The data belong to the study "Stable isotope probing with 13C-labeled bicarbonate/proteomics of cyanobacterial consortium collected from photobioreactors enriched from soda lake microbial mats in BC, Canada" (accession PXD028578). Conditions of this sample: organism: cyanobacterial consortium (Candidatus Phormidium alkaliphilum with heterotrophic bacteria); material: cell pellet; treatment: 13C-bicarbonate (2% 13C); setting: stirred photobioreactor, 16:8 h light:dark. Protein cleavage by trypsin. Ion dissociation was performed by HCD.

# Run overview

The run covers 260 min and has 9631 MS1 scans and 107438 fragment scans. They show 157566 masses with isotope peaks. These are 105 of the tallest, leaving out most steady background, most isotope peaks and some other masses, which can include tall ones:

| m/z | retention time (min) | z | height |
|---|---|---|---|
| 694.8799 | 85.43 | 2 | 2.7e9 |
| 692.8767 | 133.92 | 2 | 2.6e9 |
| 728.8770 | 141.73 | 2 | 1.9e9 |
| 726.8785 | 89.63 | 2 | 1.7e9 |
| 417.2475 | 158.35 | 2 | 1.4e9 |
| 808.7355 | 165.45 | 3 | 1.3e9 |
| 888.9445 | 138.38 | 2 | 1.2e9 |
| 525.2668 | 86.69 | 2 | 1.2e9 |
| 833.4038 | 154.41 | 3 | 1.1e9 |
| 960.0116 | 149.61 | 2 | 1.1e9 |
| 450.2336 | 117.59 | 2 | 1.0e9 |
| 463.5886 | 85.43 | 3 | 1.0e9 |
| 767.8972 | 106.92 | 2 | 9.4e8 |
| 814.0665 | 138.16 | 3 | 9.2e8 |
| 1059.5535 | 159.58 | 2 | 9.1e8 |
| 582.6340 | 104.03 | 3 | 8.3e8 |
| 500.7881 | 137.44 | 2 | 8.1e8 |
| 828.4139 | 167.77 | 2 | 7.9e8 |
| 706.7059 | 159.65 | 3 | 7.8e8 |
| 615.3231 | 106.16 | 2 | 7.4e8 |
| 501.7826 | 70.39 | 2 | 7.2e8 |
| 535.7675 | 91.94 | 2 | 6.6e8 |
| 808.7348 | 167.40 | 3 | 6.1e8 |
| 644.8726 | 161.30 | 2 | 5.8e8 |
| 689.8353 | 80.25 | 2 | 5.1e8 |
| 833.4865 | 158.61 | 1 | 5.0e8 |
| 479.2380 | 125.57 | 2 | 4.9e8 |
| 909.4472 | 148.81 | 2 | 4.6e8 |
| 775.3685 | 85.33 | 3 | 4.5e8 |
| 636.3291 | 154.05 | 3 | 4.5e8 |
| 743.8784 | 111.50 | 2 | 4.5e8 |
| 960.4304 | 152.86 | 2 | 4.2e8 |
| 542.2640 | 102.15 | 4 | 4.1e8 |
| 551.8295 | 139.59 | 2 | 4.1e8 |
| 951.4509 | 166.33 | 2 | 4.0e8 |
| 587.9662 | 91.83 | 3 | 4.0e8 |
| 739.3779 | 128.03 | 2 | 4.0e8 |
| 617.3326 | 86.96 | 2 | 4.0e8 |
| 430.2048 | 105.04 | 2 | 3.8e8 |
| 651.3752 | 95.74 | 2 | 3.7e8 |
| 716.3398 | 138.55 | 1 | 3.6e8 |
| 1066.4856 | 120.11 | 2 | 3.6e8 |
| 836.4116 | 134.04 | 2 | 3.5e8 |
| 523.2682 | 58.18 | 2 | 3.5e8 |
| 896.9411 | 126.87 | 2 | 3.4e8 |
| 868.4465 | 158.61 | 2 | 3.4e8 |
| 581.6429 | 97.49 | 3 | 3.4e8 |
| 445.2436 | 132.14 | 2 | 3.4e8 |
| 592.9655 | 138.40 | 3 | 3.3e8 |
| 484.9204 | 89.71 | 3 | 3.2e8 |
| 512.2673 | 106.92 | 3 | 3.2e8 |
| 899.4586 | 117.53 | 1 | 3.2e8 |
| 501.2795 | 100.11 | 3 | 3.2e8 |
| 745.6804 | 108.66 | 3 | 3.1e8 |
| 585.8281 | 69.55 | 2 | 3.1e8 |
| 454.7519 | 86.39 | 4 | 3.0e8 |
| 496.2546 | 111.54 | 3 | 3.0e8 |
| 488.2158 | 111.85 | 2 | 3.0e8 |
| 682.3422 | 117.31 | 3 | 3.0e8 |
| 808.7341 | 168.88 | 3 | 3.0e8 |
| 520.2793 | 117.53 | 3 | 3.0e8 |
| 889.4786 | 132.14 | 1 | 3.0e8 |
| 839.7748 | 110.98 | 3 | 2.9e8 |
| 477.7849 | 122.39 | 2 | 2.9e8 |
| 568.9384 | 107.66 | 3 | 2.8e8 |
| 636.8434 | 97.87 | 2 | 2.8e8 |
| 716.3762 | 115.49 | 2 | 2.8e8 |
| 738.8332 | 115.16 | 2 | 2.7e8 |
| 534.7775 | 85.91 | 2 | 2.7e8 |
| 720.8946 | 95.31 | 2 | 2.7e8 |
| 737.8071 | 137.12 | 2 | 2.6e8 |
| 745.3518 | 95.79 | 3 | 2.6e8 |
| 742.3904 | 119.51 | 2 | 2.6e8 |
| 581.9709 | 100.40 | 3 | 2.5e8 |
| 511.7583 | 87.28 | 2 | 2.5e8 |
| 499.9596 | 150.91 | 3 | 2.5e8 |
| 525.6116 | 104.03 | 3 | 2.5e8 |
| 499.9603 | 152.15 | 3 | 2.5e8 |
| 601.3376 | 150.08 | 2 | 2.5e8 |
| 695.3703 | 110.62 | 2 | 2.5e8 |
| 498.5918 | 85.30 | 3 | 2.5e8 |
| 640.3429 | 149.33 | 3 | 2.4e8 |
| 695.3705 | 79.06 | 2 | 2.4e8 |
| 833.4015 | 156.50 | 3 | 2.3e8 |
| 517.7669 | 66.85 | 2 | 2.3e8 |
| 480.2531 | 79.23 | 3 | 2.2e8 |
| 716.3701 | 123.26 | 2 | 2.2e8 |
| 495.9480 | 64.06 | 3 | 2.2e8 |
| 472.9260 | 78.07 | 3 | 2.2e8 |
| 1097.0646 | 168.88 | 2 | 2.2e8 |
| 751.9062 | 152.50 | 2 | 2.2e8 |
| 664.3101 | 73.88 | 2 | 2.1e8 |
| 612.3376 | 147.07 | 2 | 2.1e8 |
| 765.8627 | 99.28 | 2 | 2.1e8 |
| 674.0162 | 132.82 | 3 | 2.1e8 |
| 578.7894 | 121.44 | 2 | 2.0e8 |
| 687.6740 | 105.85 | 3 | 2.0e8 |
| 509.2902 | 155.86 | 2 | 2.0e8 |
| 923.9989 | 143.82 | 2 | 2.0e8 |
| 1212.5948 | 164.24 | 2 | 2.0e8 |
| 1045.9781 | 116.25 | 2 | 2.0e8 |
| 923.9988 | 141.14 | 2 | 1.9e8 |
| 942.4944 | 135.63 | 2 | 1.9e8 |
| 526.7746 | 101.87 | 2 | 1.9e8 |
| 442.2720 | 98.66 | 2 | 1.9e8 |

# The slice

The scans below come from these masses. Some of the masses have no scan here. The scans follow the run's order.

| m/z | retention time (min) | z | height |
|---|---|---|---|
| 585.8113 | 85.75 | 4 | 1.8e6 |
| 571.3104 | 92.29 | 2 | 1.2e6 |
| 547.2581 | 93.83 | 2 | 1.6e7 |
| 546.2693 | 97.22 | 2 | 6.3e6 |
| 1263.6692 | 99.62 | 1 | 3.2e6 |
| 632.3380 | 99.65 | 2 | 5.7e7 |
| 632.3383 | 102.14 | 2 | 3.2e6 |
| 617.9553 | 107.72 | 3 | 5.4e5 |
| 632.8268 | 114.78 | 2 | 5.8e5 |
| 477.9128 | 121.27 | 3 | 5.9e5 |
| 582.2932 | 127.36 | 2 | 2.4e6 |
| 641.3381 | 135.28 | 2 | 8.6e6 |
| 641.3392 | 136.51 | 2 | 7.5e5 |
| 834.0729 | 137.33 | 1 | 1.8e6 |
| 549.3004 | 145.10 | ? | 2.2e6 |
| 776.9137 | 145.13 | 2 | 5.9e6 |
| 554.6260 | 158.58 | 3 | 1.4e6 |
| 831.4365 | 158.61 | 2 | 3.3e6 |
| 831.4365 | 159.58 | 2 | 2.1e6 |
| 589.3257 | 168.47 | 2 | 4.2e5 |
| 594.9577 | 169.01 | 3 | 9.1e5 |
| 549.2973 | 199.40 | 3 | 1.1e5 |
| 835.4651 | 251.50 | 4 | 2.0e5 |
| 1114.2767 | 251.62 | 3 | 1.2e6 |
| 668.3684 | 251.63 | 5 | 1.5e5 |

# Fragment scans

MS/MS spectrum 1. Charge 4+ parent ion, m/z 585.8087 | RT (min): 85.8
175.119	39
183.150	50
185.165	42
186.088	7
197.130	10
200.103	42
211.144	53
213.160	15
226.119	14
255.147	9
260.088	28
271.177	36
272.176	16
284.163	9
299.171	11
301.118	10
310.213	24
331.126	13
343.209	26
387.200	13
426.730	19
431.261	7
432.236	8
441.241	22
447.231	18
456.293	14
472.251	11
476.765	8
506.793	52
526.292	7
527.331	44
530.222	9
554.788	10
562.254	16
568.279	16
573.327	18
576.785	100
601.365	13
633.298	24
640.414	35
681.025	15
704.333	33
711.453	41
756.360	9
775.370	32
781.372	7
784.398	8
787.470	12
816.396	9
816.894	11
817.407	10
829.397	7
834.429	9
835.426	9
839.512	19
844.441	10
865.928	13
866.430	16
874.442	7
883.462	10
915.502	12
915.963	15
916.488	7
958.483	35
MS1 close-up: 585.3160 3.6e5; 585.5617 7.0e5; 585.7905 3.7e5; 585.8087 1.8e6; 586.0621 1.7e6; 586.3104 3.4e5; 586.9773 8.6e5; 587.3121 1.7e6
What each peak is: y1 +R 175.119, y3 +PD 387.200, y7 829.397, y13^2 781.372, y14^2 +A 816.894, y15^2 +V 866.430, y16^2 +V 915.963, y18^3 +PL 681.025, b3 +AAG 200.103, b4 +V 299.171, y15-CH4SO^2 834.429, a4 271.177
Candidate: AAGVPLVVAVN(deam)KM(ox)DKEQANPDR via the M+1 peak, probability 25%; alternatively AAGVPLVVAVNKM(ox)DKEQAN(deam)PDR via the M+1 peak, probability 25%; alternatively AAGVPLVVAVNKM(ox)DKEQANPDR via the M+2 peak, probability 5%; alternatively AAGVPLVVAVNKM(ox)DKEQ(deam)ANPDR via the M+1 peak, probability 5%
Deamidation and a 13C precursor both add about 1 Da.

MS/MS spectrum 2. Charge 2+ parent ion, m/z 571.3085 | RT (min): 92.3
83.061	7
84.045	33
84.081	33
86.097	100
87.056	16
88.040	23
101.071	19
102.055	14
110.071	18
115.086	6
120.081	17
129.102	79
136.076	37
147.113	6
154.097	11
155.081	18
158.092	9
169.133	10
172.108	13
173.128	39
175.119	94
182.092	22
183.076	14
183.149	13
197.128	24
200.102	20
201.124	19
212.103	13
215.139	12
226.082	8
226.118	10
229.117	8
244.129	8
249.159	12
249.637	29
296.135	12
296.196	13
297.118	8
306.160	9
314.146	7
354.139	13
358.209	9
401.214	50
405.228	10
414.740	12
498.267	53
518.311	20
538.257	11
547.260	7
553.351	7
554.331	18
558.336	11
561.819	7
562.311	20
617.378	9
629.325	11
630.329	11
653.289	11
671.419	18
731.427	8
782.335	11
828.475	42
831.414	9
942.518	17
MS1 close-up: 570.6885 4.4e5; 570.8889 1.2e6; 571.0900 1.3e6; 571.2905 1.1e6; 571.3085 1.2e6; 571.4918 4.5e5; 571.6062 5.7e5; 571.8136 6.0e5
What each peak is: y1 +R 175.119, y2 +M 306.160, y3 +V 405.228, y4 +L 518.311, y5 +V 617.378, y6 +N 731.427, y7 +P 828.475, y7^2 414.740, y8 +N 942.518, b2 +QA 200.102, b3 +N 314.146, y1-NH3 158.092, b2-H2O 182.092, b2-NH3 183.076, b3-H2O 296.135, b3-NH3 297.118, a1 101.071, a2 172.108, precursor-H2O^2 562.311, imm. Q-NH3 84.045, imm. L/I 86.097, imm. N 87.056
Candidate: QANPNVLVMR, probability 99%

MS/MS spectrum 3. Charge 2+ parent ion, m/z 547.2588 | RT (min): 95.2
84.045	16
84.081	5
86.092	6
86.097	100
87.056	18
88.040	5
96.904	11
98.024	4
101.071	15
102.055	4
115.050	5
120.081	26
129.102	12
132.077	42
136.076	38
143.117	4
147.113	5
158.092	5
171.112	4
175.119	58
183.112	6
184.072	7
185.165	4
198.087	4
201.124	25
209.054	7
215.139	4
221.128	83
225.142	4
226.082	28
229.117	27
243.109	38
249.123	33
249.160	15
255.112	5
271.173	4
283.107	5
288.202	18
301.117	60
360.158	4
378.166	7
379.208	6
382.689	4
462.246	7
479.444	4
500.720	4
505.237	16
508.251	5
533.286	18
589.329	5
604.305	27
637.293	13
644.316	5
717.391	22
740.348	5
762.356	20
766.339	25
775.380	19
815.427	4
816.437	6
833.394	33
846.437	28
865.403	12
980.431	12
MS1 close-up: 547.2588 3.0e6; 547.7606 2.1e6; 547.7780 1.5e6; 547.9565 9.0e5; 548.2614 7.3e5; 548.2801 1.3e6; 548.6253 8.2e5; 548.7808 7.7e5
What each peak is: y1 +R 175.119, y3 +GF 379.208, y4 +E 508.251, y5 +E 637.293, y6 +E 766.339, y7 +V 865.403, y8 +D 980.431, b2 +LD 229.117, y1-NH3 158.092, a2 201.124, imm. E-H2O 84.045, imm. L/I 86.097, imm. D 88.040, imm. E 102.055, imm. F 120.081
Candidate: LDVEEEGFR, probability 99%

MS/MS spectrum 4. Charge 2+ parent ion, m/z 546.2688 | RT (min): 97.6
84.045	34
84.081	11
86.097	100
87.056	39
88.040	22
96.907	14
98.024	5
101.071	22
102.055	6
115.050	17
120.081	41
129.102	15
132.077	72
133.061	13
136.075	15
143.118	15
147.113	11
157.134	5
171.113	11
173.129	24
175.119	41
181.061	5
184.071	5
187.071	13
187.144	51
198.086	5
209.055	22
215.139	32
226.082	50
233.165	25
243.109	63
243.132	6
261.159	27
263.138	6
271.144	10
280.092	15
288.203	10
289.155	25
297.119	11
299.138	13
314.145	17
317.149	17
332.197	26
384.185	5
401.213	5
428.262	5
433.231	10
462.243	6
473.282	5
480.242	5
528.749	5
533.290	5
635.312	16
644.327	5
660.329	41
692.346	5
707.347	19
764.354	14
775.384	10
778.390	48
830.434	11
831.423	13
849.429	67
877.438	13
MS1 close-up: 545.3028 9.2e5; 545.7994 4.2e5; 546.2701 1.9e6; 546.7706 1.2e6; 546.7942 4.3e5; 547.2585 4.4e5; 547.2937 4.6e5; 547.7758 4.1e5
What each peak is: -
Candidate: unidentified

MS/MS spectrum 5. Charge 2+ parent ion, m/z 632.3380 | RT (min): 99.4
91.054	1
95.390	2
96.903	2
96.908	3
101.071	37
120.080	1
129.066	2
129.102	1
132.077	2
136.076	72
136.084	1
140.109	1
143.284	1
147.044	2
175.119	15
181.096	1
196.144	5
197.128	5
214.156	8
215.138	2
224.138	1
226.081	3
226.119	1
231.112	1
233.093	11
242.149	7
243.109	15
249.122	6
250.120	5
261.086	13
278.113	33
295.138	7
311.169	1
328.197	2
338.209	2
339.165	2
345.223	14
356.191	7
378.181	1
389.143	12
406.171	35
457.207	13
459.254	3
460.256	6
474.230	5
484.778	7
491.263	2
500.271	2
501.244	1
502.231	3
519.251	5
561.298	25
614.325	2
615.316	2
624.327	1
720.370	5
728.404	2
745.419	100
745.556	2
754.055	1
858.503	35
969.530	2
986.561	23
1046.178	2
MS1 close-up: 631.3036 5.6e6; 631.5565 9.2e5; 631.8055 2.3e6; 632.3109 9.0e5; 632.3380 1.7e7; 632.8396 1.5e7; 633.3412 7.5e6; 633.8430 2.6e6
What each peak is: y1 +R 175.119, y3 +GI 345.223, y5 +SE 561.298, y7 +LA 745.419, y8 +I 858.503, y9 +Q 986.561, b2 +YN 278.113, b3 +Q 406.171, b4 +I 519.251, y3-NH3 328.197, y9-NH3 969.530, y9-H2O^2 484.778, b2-NH3 261.086, b3-NH3 389.143, b4-H2O 501.244, b4-NH3 502.231, b5-H2O 614.325, b5-NH3 615.316, a2 250.120, a3 378.181, a4 491.263, QI-CO internal 214.156, QI internal 242.149, NQ internal 243.109, NQI internal 356.191, imm. Q 101.071, imm. Y 136.076
Candidate: YNQILASEGIR, probability 99%

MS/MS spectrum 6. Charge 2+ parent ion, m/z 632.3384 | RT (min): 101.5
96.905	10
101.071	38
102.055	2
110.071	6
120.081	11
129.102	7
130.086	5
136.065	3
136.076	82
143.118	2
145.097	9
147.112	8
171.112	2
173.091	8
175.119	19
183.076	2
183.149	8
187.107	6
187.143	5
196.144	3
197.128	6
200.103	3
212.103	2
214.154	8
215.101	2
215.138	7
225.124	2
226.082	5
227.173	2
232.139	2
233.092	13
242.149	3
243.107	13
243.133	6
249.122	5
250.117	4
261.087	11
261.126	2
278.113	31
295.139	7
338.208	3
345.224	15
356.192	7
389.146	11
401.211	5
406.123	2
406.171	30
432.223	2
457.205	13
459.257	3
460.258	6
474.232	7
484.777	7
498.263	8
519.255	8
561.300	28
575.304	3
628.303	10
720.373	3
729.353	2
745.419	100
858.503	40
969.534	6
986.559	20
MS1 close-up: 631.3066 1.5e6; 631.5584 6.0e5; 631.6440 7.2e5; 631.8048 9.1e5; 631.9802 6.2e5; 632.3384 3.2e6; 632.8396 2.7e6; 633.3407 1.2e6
Same precursor as scan 5, but 2 min later. The peaks in common include scan 5's b3, b4, y1, y3, y5, y7, y8 and y9.
What each peak is: y1 +R 175.119, y3 +GI 345.224, y5 +SE 561.300, y7 +LA 745.419, y8 +I 858.503, y9 +Q 986.559, b2 +YN 278.113, b3 +Q 406.171, b4 +I 519.255, y9-NH3 969.534, y9-H2O^2 484.777, b2-NH3 261.087, b3-NH3 389.146, a2 250.117, GI-CO internal 143.118, GI internal 171.112, QI-CO internal 214.154, IL internal 227.173, QI internal 242.149, NQ internal 243.107, NQI internal 356.192, imm. Q 101.071, imm. E 102.055, imm. Y 136.076
Candidate: YNQILASEGIR, probability 99%

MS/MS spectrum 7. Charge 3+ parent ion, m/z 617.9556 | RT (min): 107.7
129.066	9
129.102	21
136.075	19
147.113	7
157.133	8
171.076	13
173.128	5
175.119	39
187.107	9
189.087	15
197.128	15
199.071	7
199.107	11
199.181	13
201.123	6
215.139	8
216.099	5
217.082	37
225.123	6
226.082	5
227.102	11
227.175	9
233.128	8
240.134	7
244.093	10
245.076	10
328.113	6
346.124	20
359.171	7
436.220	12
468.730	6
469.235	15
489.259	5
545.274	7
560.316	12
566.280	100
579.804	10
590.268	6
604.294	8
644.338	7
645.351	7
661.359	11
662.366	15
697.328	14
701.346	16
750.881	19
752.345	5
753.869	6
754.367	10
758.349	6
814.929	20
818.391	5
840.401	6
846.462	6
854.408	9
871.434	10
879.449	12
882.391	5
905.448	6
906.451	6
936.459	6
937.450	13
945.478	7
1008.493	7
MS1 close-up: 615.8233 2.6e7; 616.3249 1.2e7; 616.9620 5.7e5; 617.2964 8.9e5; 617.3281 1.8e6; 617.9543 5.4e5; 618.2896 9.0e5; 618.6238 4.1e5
What each peak is: y1 +R 175.119, y7 871.434, y7^2 436.220, y9^2 +PY 566.280, y11^2 +FD 697.328, y12^2 +L 753.869, y13^2 +E 818.391, b2 +TD 217.082, b3 +E 346.124, y7-NH3 854.408, b2-H2O 199.071, b3-H2O 328.113, a2 189.087, PE-CO internal 199.107, PE internal 227.102, DE internal 245.076, imm. Y 136.075, y12^2 iso1 754.367
Candidate: TDELFDPYPEEANRR, probability 99%

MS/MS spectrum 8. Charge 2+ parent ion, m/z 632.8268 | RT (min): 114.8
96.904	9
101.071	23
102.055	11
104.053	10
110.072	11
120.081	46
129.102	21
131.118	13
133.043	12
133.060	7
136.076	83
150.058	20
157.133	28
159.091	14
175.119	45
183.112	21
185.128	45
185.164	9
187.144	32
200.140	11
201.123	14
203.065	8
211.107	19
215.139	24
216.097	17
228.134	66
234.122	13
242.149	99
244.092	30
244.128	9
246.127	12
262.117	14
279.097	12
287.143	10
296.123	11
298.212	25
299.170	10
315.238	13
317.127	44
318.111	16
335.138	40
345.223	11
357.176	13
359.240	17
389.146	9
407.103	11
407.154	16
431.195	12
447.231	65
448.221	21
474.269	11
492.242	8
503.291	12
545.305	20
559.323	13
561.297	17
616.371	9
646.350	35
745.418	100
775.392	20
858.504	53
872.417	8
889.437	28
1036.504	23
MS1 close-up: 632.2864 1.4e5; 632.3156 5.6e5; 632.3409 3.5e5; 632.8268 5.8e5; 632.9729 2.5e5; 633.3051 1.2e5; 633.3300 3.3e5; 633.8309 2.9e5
Against scan 6, this peptide measures about 0.98 Da heavier. Shared peaks include scan 6's y1, y3, y5, y7 and y8. Shifted by that mass: scan 6's b2 to 279.097, b3 to 407.154.
What each peak is: y1 +R 175.119, y3 +GI 345.223, y4 +E 474.269, y5 +S 561.297, y7 +LA 745.418, y8 +I 858.504, b2 +YN(deam) 279.097, b3 +Q 407.154, b3-H2O 389.146, ILA internal 298.212, N(deam)QI internal 357.176, imm. Q 101.071, imm. E 102.055, imm. Y 136.076
Candidate: YN(deam)QILASEGIR, probability 99%

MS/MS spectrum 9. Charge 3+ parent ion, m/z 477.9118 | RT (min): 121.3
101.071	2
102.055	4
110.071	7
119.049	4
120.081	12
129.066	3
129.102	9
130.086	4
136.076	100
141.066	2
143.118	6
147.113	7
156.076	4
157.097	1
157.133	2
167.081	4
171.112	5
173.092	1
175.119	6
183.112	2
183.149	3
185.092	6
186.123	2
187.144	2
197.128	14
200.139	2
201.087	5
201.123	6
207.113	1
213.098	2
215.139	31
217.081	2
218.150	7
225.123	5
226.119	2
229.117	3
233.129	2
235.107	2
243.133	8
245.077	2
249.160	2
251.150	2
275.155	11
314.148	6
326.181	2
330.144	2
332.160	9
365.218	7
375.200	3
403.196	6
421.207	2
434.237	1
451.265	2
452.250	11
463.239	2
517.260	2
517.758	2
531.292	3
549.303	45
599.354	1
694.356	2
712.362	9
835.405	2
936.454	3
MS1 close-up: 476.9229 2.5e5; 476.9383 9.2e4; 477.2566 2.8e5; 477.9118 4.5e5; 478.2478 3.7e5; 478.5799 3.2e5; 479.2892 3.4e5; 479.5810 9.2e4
What each peak is: y1 +H 156.076, y2 +G 213.098, y3 +L 326.181, y4 +H 463.239, y8 835.405, y9 +T 936.454, y10^2 +P 517.260, y12^3 +ID 421.207, b2 +LG 171.112, a2 143.118, imm. H 110.071, y10^2 iso1 517.758
Candidate: LGIDPTGSDLHLGH, probability 90%

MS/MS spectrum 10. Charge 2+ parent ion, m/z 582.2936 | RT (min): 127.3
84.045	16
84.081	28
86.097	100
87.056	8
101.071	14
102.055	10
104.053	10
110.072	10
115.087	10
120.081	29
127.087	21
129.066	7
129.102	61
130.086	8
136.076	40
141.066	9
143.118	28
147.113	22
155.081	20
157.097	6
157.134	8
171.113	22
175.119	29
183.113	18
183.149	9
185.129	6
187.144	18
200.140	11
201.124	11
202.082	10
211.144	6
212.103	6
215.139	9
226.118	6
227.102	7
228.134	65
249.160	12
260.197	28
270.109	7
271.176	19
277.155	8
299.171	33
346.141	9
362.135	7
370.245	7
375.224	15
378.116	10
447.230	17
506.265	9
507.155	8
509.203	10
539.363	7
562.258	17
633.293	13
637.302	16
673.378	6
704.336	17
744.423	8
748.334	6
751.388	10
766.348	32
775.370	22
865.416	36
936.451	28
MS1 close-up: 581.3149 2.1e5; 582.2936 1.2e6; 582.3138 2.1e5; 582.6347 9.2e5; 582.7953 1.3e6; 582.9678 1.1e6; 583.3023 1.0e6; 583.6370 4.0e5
What each peak is: y1 +K 147.113, y2 +L 260.197, y3 +D 375.224, y4 +M 506.265, y5 +M 637.302, y6 +E 766.348, y7 +V 865.416, y8 +A 936.451, b2 +AG 129.066, b3 +V 228.134, b4 +A 299.171, y1-H2O 129.102, y1-NH3 130.086, y6-H2O 748.334, a2 101.071, a3 200.140, a4 271.176, MMD internal 378.116, EMMD internal 507.155, imm. E-H2O 84.045, imm. K-NH3 84.081, imm. L/I 86.097, imm. E 102.055, imm. M 104.053
Candidate: AGVAVEMMDLK, probability 99%
Looks chimeric with: MKTPLTEAVAAADSQGR (3+, m/z 582.63): y1 175.119, y4 447.230, y5 562.258, y6 633.293, y7 704.336, y8 775.370

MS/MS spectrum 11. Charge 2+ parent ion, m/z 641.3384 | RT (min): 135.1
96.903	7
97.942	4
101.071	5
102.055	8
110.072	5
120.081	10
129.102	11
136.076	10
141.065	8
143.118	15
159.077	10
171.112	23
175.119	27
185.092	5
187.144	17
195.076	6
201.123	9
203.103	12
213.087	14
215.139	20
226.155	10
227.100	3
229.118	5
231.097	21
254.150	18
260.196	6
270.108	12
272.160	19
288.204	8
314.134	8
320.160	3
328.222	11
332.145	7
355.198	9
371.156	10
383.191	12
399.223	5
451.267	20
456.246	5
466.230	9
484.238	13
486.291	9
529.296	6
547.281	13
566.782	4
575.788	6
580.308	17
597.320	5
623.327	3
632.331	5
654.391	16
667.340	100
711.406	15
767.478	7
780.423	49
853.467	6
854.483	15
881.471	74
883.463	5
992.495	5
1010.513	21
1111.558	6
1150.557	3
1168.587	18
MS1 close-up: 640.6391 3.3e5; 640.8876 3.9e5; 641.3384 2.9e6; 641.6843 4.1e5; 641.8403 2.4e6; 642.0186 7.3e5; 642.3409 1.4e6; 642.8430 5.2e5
What each peak is: -
Candidate: no reliable match

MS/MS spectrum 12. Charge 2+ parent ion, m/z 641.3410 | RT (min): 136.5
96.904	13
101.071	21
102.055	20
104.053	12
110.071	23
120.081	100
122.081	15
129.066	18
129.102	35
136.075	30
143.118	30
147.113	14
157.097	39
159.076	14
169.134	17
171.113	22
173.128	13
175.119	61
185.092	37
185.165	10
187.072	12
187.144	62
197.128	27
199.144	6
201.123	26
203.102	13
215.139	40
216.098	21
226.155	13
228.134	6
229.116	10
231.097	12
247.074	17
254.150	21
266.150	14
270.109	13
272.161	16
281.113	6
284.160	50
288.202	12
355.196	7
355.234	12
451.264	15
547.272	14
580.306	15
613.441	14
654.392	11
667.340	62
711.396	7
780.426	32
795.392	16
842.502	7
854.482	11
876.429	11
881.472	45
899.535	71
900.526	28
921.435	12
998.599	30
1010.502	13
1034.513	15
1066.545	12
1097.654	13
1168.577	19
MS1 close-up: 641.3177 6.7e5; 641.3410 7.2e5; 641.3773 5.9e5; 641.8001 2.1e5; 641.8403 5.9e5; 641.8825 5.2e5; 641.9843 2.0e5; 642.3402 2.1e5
What each peak is: -
Candidate: not identified

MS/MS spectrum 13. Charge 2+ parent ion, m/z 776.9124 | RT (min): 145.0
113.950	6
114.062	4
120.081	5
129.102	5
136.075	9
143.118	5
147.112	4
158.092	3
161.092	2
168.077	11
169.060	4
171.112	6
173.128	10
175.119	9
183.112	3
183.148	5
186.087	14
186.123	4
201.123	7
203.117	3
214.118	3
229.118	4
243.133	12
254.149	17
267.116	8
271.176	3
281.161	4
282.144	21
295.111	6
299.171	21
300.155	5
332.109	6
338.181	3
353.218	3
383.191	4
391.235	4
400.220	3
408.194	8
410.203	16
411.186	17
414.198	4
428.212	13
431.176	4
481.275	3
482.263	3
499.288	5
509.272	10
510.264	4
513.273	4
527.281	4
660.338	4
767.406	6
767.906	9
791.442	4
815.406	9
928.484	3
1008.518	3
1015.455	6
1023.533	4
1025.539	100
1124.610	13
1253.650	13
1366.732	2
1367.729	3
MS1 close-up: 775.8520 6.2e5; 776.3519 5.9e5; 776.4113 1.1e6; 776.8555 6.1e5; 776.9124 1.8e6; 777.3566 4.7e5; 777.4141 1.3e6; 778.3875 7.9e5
What each peak is: y1 +R 175.119, y2 +Y 338.181, y6 815.406, y7 +I 928.484, y8 +P 1025.539, y8^2 513.273, y9 +V 1124.610, y10 +E 1253.650, y11 +I 1366.732, b2 +QG 186.087, b3 +I 299.171, b4 +E 428.212, b5 +V 527.281, y8-NH3 1008.518, b2-H2O 168.077, b2-NH3 169.060, b3-H2O 281.161, b3-NH3 282.144, b4-H2O 410.203, b4-NH3 411.186, b5-H2O 509.272, a2 158.092, a3 271.176, a4 400.220, a5 499.288, precursor-H2O^2 767.406, GI-CO internal 143.118, GI internal 171.112, IS-CO internal 173.128, IS-H2O internal 183.112, IS internal 201.123, EV internal 229.118, IE internal 243.133, GIE internal 300.155, imm. Y 136.075, precursor-H2O^2 iso1 767.906, y11 iso1 1367.729
Candidate: QGIEVPISYQVYR via the M+1 peak, probability 99%

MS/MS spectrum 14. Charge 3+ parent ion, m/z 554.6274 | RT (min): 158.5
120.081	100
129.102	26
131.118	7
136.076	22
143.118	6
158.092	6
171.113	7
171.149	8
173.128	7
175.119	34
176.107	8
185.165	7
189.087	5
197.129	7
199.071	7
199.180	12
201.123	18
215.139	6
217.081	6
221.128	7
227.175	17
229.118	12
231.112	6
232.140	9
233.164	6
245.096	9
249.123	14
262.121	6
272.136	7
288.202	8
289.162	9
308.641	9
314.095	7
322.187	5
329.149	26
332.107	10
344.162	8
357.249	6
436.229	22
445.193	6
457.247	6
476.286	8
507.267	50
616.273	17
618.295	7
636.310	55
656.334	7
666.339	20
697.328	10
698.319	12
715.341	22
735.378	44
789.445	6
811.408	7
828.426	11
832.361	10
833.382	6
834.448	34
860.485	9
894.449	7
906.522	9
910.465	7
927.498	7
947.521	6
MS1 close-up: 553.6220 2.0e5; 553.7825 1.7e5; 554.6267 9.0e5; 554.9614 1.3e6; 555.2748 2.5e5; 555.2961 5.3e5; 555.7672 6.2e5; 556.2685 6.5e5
What each peak is: y1 +R 175.119, y2 +N 289.162, y3 +F 436.229, y4 +A 507.267, y5 +E 636.310, y6 +V 735.378, y7 +V 834.448, y8 +L 947.521, b2 +LG 171.113, b6 616.273, b7 +V 715.341, b8 +L 828.426, b9 +V 927.498, y1-NH3 158.092, y2-NH3 272.136, y5-H2O 618.295, b7-H2O 697.328, b7-NH3 698.319, b8-NH3 811.408, b9-NH3 910.465, a2 143.118, VE-CO internal 201.123, VE internal 229.118, PM(ox) internal 245.096, FN internal 262.121, PM(ox)V internal 344.162, PM(ox)VL internal 457.247, imm. F 120.081
Candidate: LGNSPM(ox)VLVVEAFNR, probability 99%

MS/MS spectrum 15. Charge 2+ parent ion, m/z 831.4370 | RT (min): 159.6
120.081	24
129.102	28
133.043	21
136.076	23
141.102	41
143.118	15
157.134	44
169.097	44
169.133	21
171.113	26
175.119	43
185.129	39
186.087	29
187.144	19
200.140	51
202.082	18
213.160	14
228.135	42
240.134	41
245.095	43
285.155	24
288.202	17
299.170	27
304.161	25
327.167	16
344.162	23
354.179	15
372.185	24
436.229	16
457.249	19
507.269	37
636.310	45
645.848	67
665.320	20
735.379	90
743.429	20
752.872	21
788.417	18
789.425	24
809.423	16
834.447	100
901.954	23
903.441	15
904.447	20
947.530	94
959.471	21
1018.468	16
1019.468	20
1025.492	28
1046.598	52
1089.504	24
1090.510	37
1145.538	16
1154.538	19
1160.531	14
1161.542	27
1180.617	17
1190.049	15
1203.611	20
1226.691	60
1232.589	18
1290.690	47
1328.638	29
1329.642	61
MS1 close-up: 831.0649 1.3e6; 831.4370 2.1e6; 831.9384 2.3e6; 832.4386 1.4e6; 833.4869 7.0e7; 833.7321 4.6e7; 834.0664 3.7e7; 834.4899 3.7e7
The same neutral mass as scan 14, at another charge. Shared peaks include scan 14's b2, y1, y3, y4, y5, y6, y7 and y8.
What each peak is: y1 +R 175.119, y3 +FN 436.229, y4 +A 507.269, y5 +E 636.310, y6 +V 735.379, y7 +V 834.447, y8 +L 947.530, y9 +V 1046.598, y11 +PM(ox) 1290.690, y11^2 645.848, b2 +LG 171.113, b3 +N 285.155, b4 +S 372.185, y11-CH4SO 1226.691, b4-H2O 354.179, a2 143.118, PM(ox)V internal 344.162, PM(ox)VL internal 457.249, imm. F 120.081
Candidate: LGNSPM(ox)VLVVEAFNR, probability 99%

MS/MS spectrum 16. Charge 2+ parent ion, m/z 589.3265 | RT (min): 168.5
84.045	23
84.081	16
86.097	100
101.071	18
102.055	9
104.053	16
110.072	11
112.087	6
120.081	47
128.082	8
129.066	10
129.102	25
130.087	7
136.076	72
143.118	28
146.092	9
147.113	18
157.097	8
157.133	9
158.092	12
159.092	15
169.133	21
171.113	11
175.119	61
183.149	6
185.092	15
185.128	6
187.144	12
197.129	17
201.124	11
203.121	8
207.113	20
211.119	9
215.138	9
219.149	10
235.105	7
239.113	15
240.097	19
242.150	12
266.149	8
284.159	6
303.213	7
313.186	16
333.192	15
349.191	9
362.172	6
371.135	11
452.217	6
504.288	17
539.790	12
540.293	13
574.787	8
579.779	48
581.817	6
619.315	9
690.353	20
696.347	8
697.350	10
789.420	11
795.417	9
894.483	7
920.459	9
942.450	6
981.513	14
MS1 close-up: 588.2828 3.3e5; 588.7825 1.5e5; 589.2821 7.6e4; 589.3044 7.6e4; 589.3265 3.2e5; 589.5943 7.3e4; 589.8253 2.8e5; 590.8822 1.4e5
What each peak is: y1 +K 147.113, y2 +W 333.192, y5 +YWI 795.417, y6 +V 894.483, y7 +S 981.513, y8^2 +P 539.790, b2 +VP 197.129, b3 +S 284.159, y1-H2O 129.102, y1-NH3 130.087, b3-H2O 266.149, a2 169.133, imm. K-NH3 84.081, imm. L/I 86.097, imm. Y 136.076, imm. W 159.092, y8^2 iso1 540.293
Candidate: VPSVYWIWK, probability 99%

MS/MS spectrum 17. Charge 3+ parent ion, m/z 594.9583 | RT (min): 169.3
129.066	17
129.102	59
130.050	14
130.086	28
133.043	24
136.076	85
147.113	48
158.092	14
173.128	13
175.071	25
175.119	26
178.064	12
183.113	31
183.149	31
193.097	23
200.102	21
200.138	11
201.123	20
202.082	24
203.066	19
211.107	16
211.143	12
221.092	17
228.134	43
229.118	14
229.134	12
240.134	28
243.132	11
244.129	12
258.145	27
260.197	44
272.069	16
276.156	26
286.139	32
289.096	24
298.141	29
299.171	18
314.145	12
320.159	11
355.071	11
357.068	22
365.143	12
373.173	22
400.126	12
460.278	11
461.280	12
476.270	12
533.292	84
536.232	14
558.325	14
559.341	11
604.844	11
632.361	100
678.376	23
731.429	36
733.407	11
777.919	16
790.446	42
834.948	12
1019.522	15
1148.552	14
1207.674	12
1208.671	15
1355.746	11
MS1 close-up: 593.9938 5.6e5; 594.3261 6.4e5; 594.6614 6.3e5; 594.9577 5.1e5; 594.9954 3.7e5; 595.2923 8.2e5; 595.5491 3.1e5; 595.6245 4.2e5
What each peak is: -
Candidate: not identified

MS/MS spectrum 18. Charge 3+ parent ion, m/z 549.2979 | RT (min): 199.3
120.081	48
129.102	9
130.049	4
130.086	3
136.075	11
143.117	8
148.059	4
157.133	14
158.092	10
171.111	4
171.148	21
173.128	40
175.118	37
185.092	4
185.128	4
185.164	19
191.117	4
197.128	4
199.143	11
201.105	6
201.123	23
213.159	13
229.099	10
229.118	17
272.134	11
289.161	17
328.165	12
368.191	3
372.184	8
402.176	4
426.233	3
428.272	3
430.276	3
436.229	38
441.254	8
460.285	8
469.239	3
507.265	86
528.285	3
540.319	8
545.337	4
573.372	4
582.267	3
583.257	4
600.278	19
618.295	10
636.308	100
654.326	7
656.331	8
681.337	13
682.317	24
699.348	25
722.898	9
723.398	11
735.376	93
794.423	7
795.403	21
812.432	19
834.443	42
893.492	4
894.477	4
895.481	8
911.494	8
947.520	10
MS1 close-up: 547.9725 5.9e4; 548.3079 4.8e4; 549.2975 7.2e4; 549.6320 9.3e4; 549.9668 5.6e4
Against scan 15, the neutral mass is about 15.99 Da lighter. Shared peaks include scan 15's b4, y1, y3, y4, y5, y6, y7 and y8.
What each peak is: y1 +R 175.118, y2 +N 289.161, y3 +F 436.229, y4 +A 507.265, y5 +E 636.308, y6 +V 735.376, y6^2 368.191, y7 +V 834.443, y8 +L 947.520, b2 +LG 171.111, b4 +NS 372.184, b5 +P 469.239, b6 +M 600.278, b7 +V 699.348, b8 +L 812.432, b9 +V 911.494, y1-NH3 158.092, y2-NH3 272.134, y5-H2O 618.295, b6-H2O 582.267, b6-NH3 583.257, b7-H2O 681.337, b7-NH3 682.317, b8-H2O 794.423, b8-NH3 795.403, b9-H2O 893.492, b9-NH3 894.477, a2 143.117, VV-CO internal 171.148, SP internal 185.092, VL-CO internal 185.164, VV internal 199.143, PM-CO internal 201.105, VE-CO internal 201.123, VL internal 213.159, PM internal 229.099, VE internal 229.118, PMVL internal 441.254, PMVLV internal 540.319, imm. F 120.081
Candidate: LGNSPMVLVVEAFNR, probability 99%

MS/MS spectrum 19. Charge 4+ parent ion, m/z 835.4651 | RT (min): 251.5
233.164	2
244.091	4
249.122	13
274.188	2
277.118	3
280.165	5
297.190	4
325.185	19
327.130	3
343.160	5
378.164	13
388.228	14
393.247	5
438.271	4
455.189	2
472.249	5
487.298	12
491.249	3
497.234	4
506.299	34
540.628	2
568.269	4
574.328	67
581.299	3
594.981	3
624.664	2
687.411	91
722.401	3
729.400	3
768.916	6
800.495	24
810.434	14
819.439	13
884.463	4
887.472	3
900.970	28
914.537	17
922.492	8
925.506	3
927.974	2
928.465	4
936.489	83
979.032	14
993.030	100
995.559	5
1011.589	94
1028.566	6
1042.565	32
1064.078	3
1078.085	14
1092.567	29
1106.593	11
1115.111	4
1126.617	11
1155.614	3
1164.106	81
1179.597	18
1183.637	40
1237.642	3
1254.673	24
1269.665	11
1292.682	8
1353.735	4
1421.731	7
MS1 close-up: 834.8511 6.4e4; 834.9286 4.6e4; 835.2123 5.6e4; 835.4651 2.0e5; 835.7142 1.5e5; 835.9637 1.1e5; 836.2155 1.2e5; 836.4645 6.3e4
What each peak is: y2 +VR 274.188, y3 +N 388.228, y4 +V 487.298, y5 +S 574.328, y6 +I 687.411, y7 +I 800.495, y8 +N 914.537, y9 +P 1011.589, y9^2 506.299, y10 +D 1126.617, y11 +G 1183.637, y12 +A 1254.673, y13 +V 1353.735, b4 472.249, b12^2 768.916, b13^2 +T 819.439, b14^2 +Y 900.970, b15^2 +A 936.489, b15^3 624.664, b16^2 +L 993.030, b17^2 +V 1042.565, b18^2 +A 1078.085, b19^2 +G 1106.593, b20^2 +D 1164.106, b22^2 +PN 1269.665, b23^3 +I 884.463, y12-NH3 1237.642, b13-H2O^2 810.434, b15-NH3^2 927.974, AGD internal 244.091, PNI internal 325.185, DPN internal 327.130, VAGD internal 343.160, PNII internal 438.271
Candidate: SLRDLSWFLRYVTYALVAGDPNIISVNVR via the M+1 peak, probability 90%

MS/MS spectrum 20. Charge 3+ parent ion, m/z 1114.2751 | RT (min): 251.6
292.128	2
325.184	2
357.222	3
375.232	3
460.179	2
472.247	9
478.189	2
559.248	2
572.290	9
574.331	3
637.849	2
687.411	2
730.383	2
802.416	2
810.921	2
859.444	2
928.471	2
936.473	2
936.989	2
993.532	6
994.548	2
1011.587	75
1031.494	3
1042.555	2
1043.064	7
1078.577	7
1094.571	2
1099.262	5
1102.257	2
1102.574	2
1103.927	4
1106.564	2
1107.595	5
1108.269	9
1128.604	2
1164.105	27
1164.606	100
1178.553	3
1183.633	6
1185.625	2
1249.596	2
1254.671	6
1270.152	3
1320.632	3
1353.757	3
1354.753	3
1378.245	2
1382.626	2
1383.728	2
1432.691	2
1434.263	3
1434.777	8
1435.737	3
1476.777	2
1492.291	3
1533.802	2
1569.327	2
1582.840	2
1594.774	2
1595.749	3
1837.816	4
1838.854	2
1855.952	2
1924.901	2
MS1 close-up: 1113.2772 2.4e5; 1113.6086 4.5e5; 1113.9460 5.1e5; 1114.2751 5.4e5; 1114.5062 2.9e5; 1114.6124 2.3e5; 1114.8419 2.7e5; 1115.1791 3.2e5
What each peak is: y5 574.331, y6 +I 687.411, y9 +PNI 1011.587, y11 +GD 1183.633, y12 +A 1254.671, y27^2 1569.327, b3 +SLR 357.222, b4 +D 472.247, b10^2 637.849, b17^2 1042.555, b20^2 +AGD 1164.105, y9-NH3 994.548, b13-NH3^2 810.921, precursor-NH3^3 1107.595, PNI internal 325.184, b17^2 iso1 1043.064, b20^2 iso1 1164.606
Candidate: SLRDLSWFLRYVTYALVAGDPNIISVNVR via the M+3 peak, probability 90%

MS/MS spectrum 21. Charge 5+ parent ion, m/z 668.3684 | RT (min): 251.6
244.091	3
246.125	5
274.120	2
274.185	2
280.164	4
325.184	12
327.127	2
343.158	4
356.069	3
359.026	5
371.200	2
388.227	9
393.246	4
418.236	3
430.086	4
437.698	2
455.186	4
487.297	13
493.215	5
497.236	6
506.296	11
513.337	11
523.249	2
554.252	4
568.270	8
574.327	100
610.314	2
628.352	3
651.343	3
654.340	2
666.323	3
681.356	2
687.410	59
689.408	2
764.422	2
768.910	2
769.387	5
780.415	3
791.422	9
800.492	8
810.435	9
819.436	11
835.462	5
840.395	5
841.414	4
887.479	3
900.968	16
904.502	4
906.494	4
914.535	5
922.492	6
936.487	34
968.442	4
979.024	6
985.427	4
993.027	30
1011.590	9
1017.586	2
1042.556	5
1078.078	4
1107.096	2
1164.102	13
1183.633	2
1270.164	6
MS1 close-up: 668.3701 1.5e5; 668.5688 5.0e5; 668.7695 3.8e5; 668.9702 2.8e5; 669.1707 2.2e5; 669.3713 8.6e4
What each peak is: y2 +VR 274.185, y3 +N 388.227, y4 +V 487.297, y5 +S 574.327, y6 +I 687.410, y7 +I 800.492, y8 +N 914.535, y9 +P 1011.590, y9^2 506.296, y11 +GD 1183.633, b12^2 768.910, b13^2 +T 819.436, b14^2 +Y 900.968, b15^2 +A 936.487, b16^2 +L 993.027, b17^2 +V 1042.556, b18^2 +A 1078.078, b20^2 +GD 1164.102, y3-NH3 371.200, b7-NH3 841.414, b13-H2O^2 810.435, AGD internal 244.091, PNI internal 325.184, DPN internal 327.127, VAGD internal 343.158
Candidate: SLRDLSWFLRYVTYALVAGDPNIISVNVR, probability 99%

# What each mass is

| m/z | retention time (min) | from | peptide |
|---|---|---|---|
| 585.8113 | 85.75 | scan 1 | AAGVPLVVAVN(deam)KM(ox)DKEQANPDR via the M+1 peak (only a guess) |
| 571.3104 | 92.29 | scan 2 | QANPNVLVMR |
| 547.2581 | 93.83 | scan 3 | LDVEEEGFR |
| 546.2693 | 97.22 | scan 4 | unlabelled |
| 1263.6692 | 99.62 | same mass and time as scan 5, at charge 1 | YNQILASEGIR |
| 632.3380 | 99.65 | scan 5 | YNQILASEGIR |
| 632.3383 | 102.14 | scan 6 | YNQILASEGIR |
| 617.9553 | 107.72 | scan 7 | TDELFDPYPEEANRR |
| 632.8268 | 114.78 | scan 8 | YN(deam)QILASEGIR |
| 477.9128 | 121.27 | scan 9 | LGIDPTGSDLHLGH |
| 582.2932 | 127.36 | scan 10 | AGVAVEMMDLK |
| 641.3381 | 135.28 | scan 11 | unlabelled |
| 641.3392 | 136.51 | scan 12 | unlabelled |
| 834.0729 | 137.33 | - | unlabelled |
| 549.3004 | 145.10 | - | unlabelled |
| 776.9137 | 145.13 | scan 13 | QGIEVPISYQVYR via the M+1 peak |
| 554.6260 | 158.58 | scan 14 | LGNSPM(ox)VLVVEAFNR |
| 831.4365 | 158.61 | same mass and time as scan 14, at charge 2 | LGNSPM(ox)VLVVEAFNR |
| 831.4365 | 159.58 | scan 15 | LGNSPM(ox)VLVVEAFNR |
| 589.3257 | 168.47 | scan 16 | VPSVYWIWK |
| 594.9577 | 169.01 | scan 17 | unlabelled |
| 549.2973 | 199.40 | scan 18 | LGNSPMVLVVEAFNR |
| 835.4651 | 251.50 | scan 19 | SLRDLSWFLRYVTYALVAGDPNIISVNVR via the M+1 peak |
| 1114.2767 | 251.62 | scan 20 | SLRDLSWFLRYVTYALVAGDPNIISVNVR via the M+3 peak |
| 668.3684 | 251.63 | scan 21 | SLRDLSWFLRYVTYALVAGDPNIISVNVR |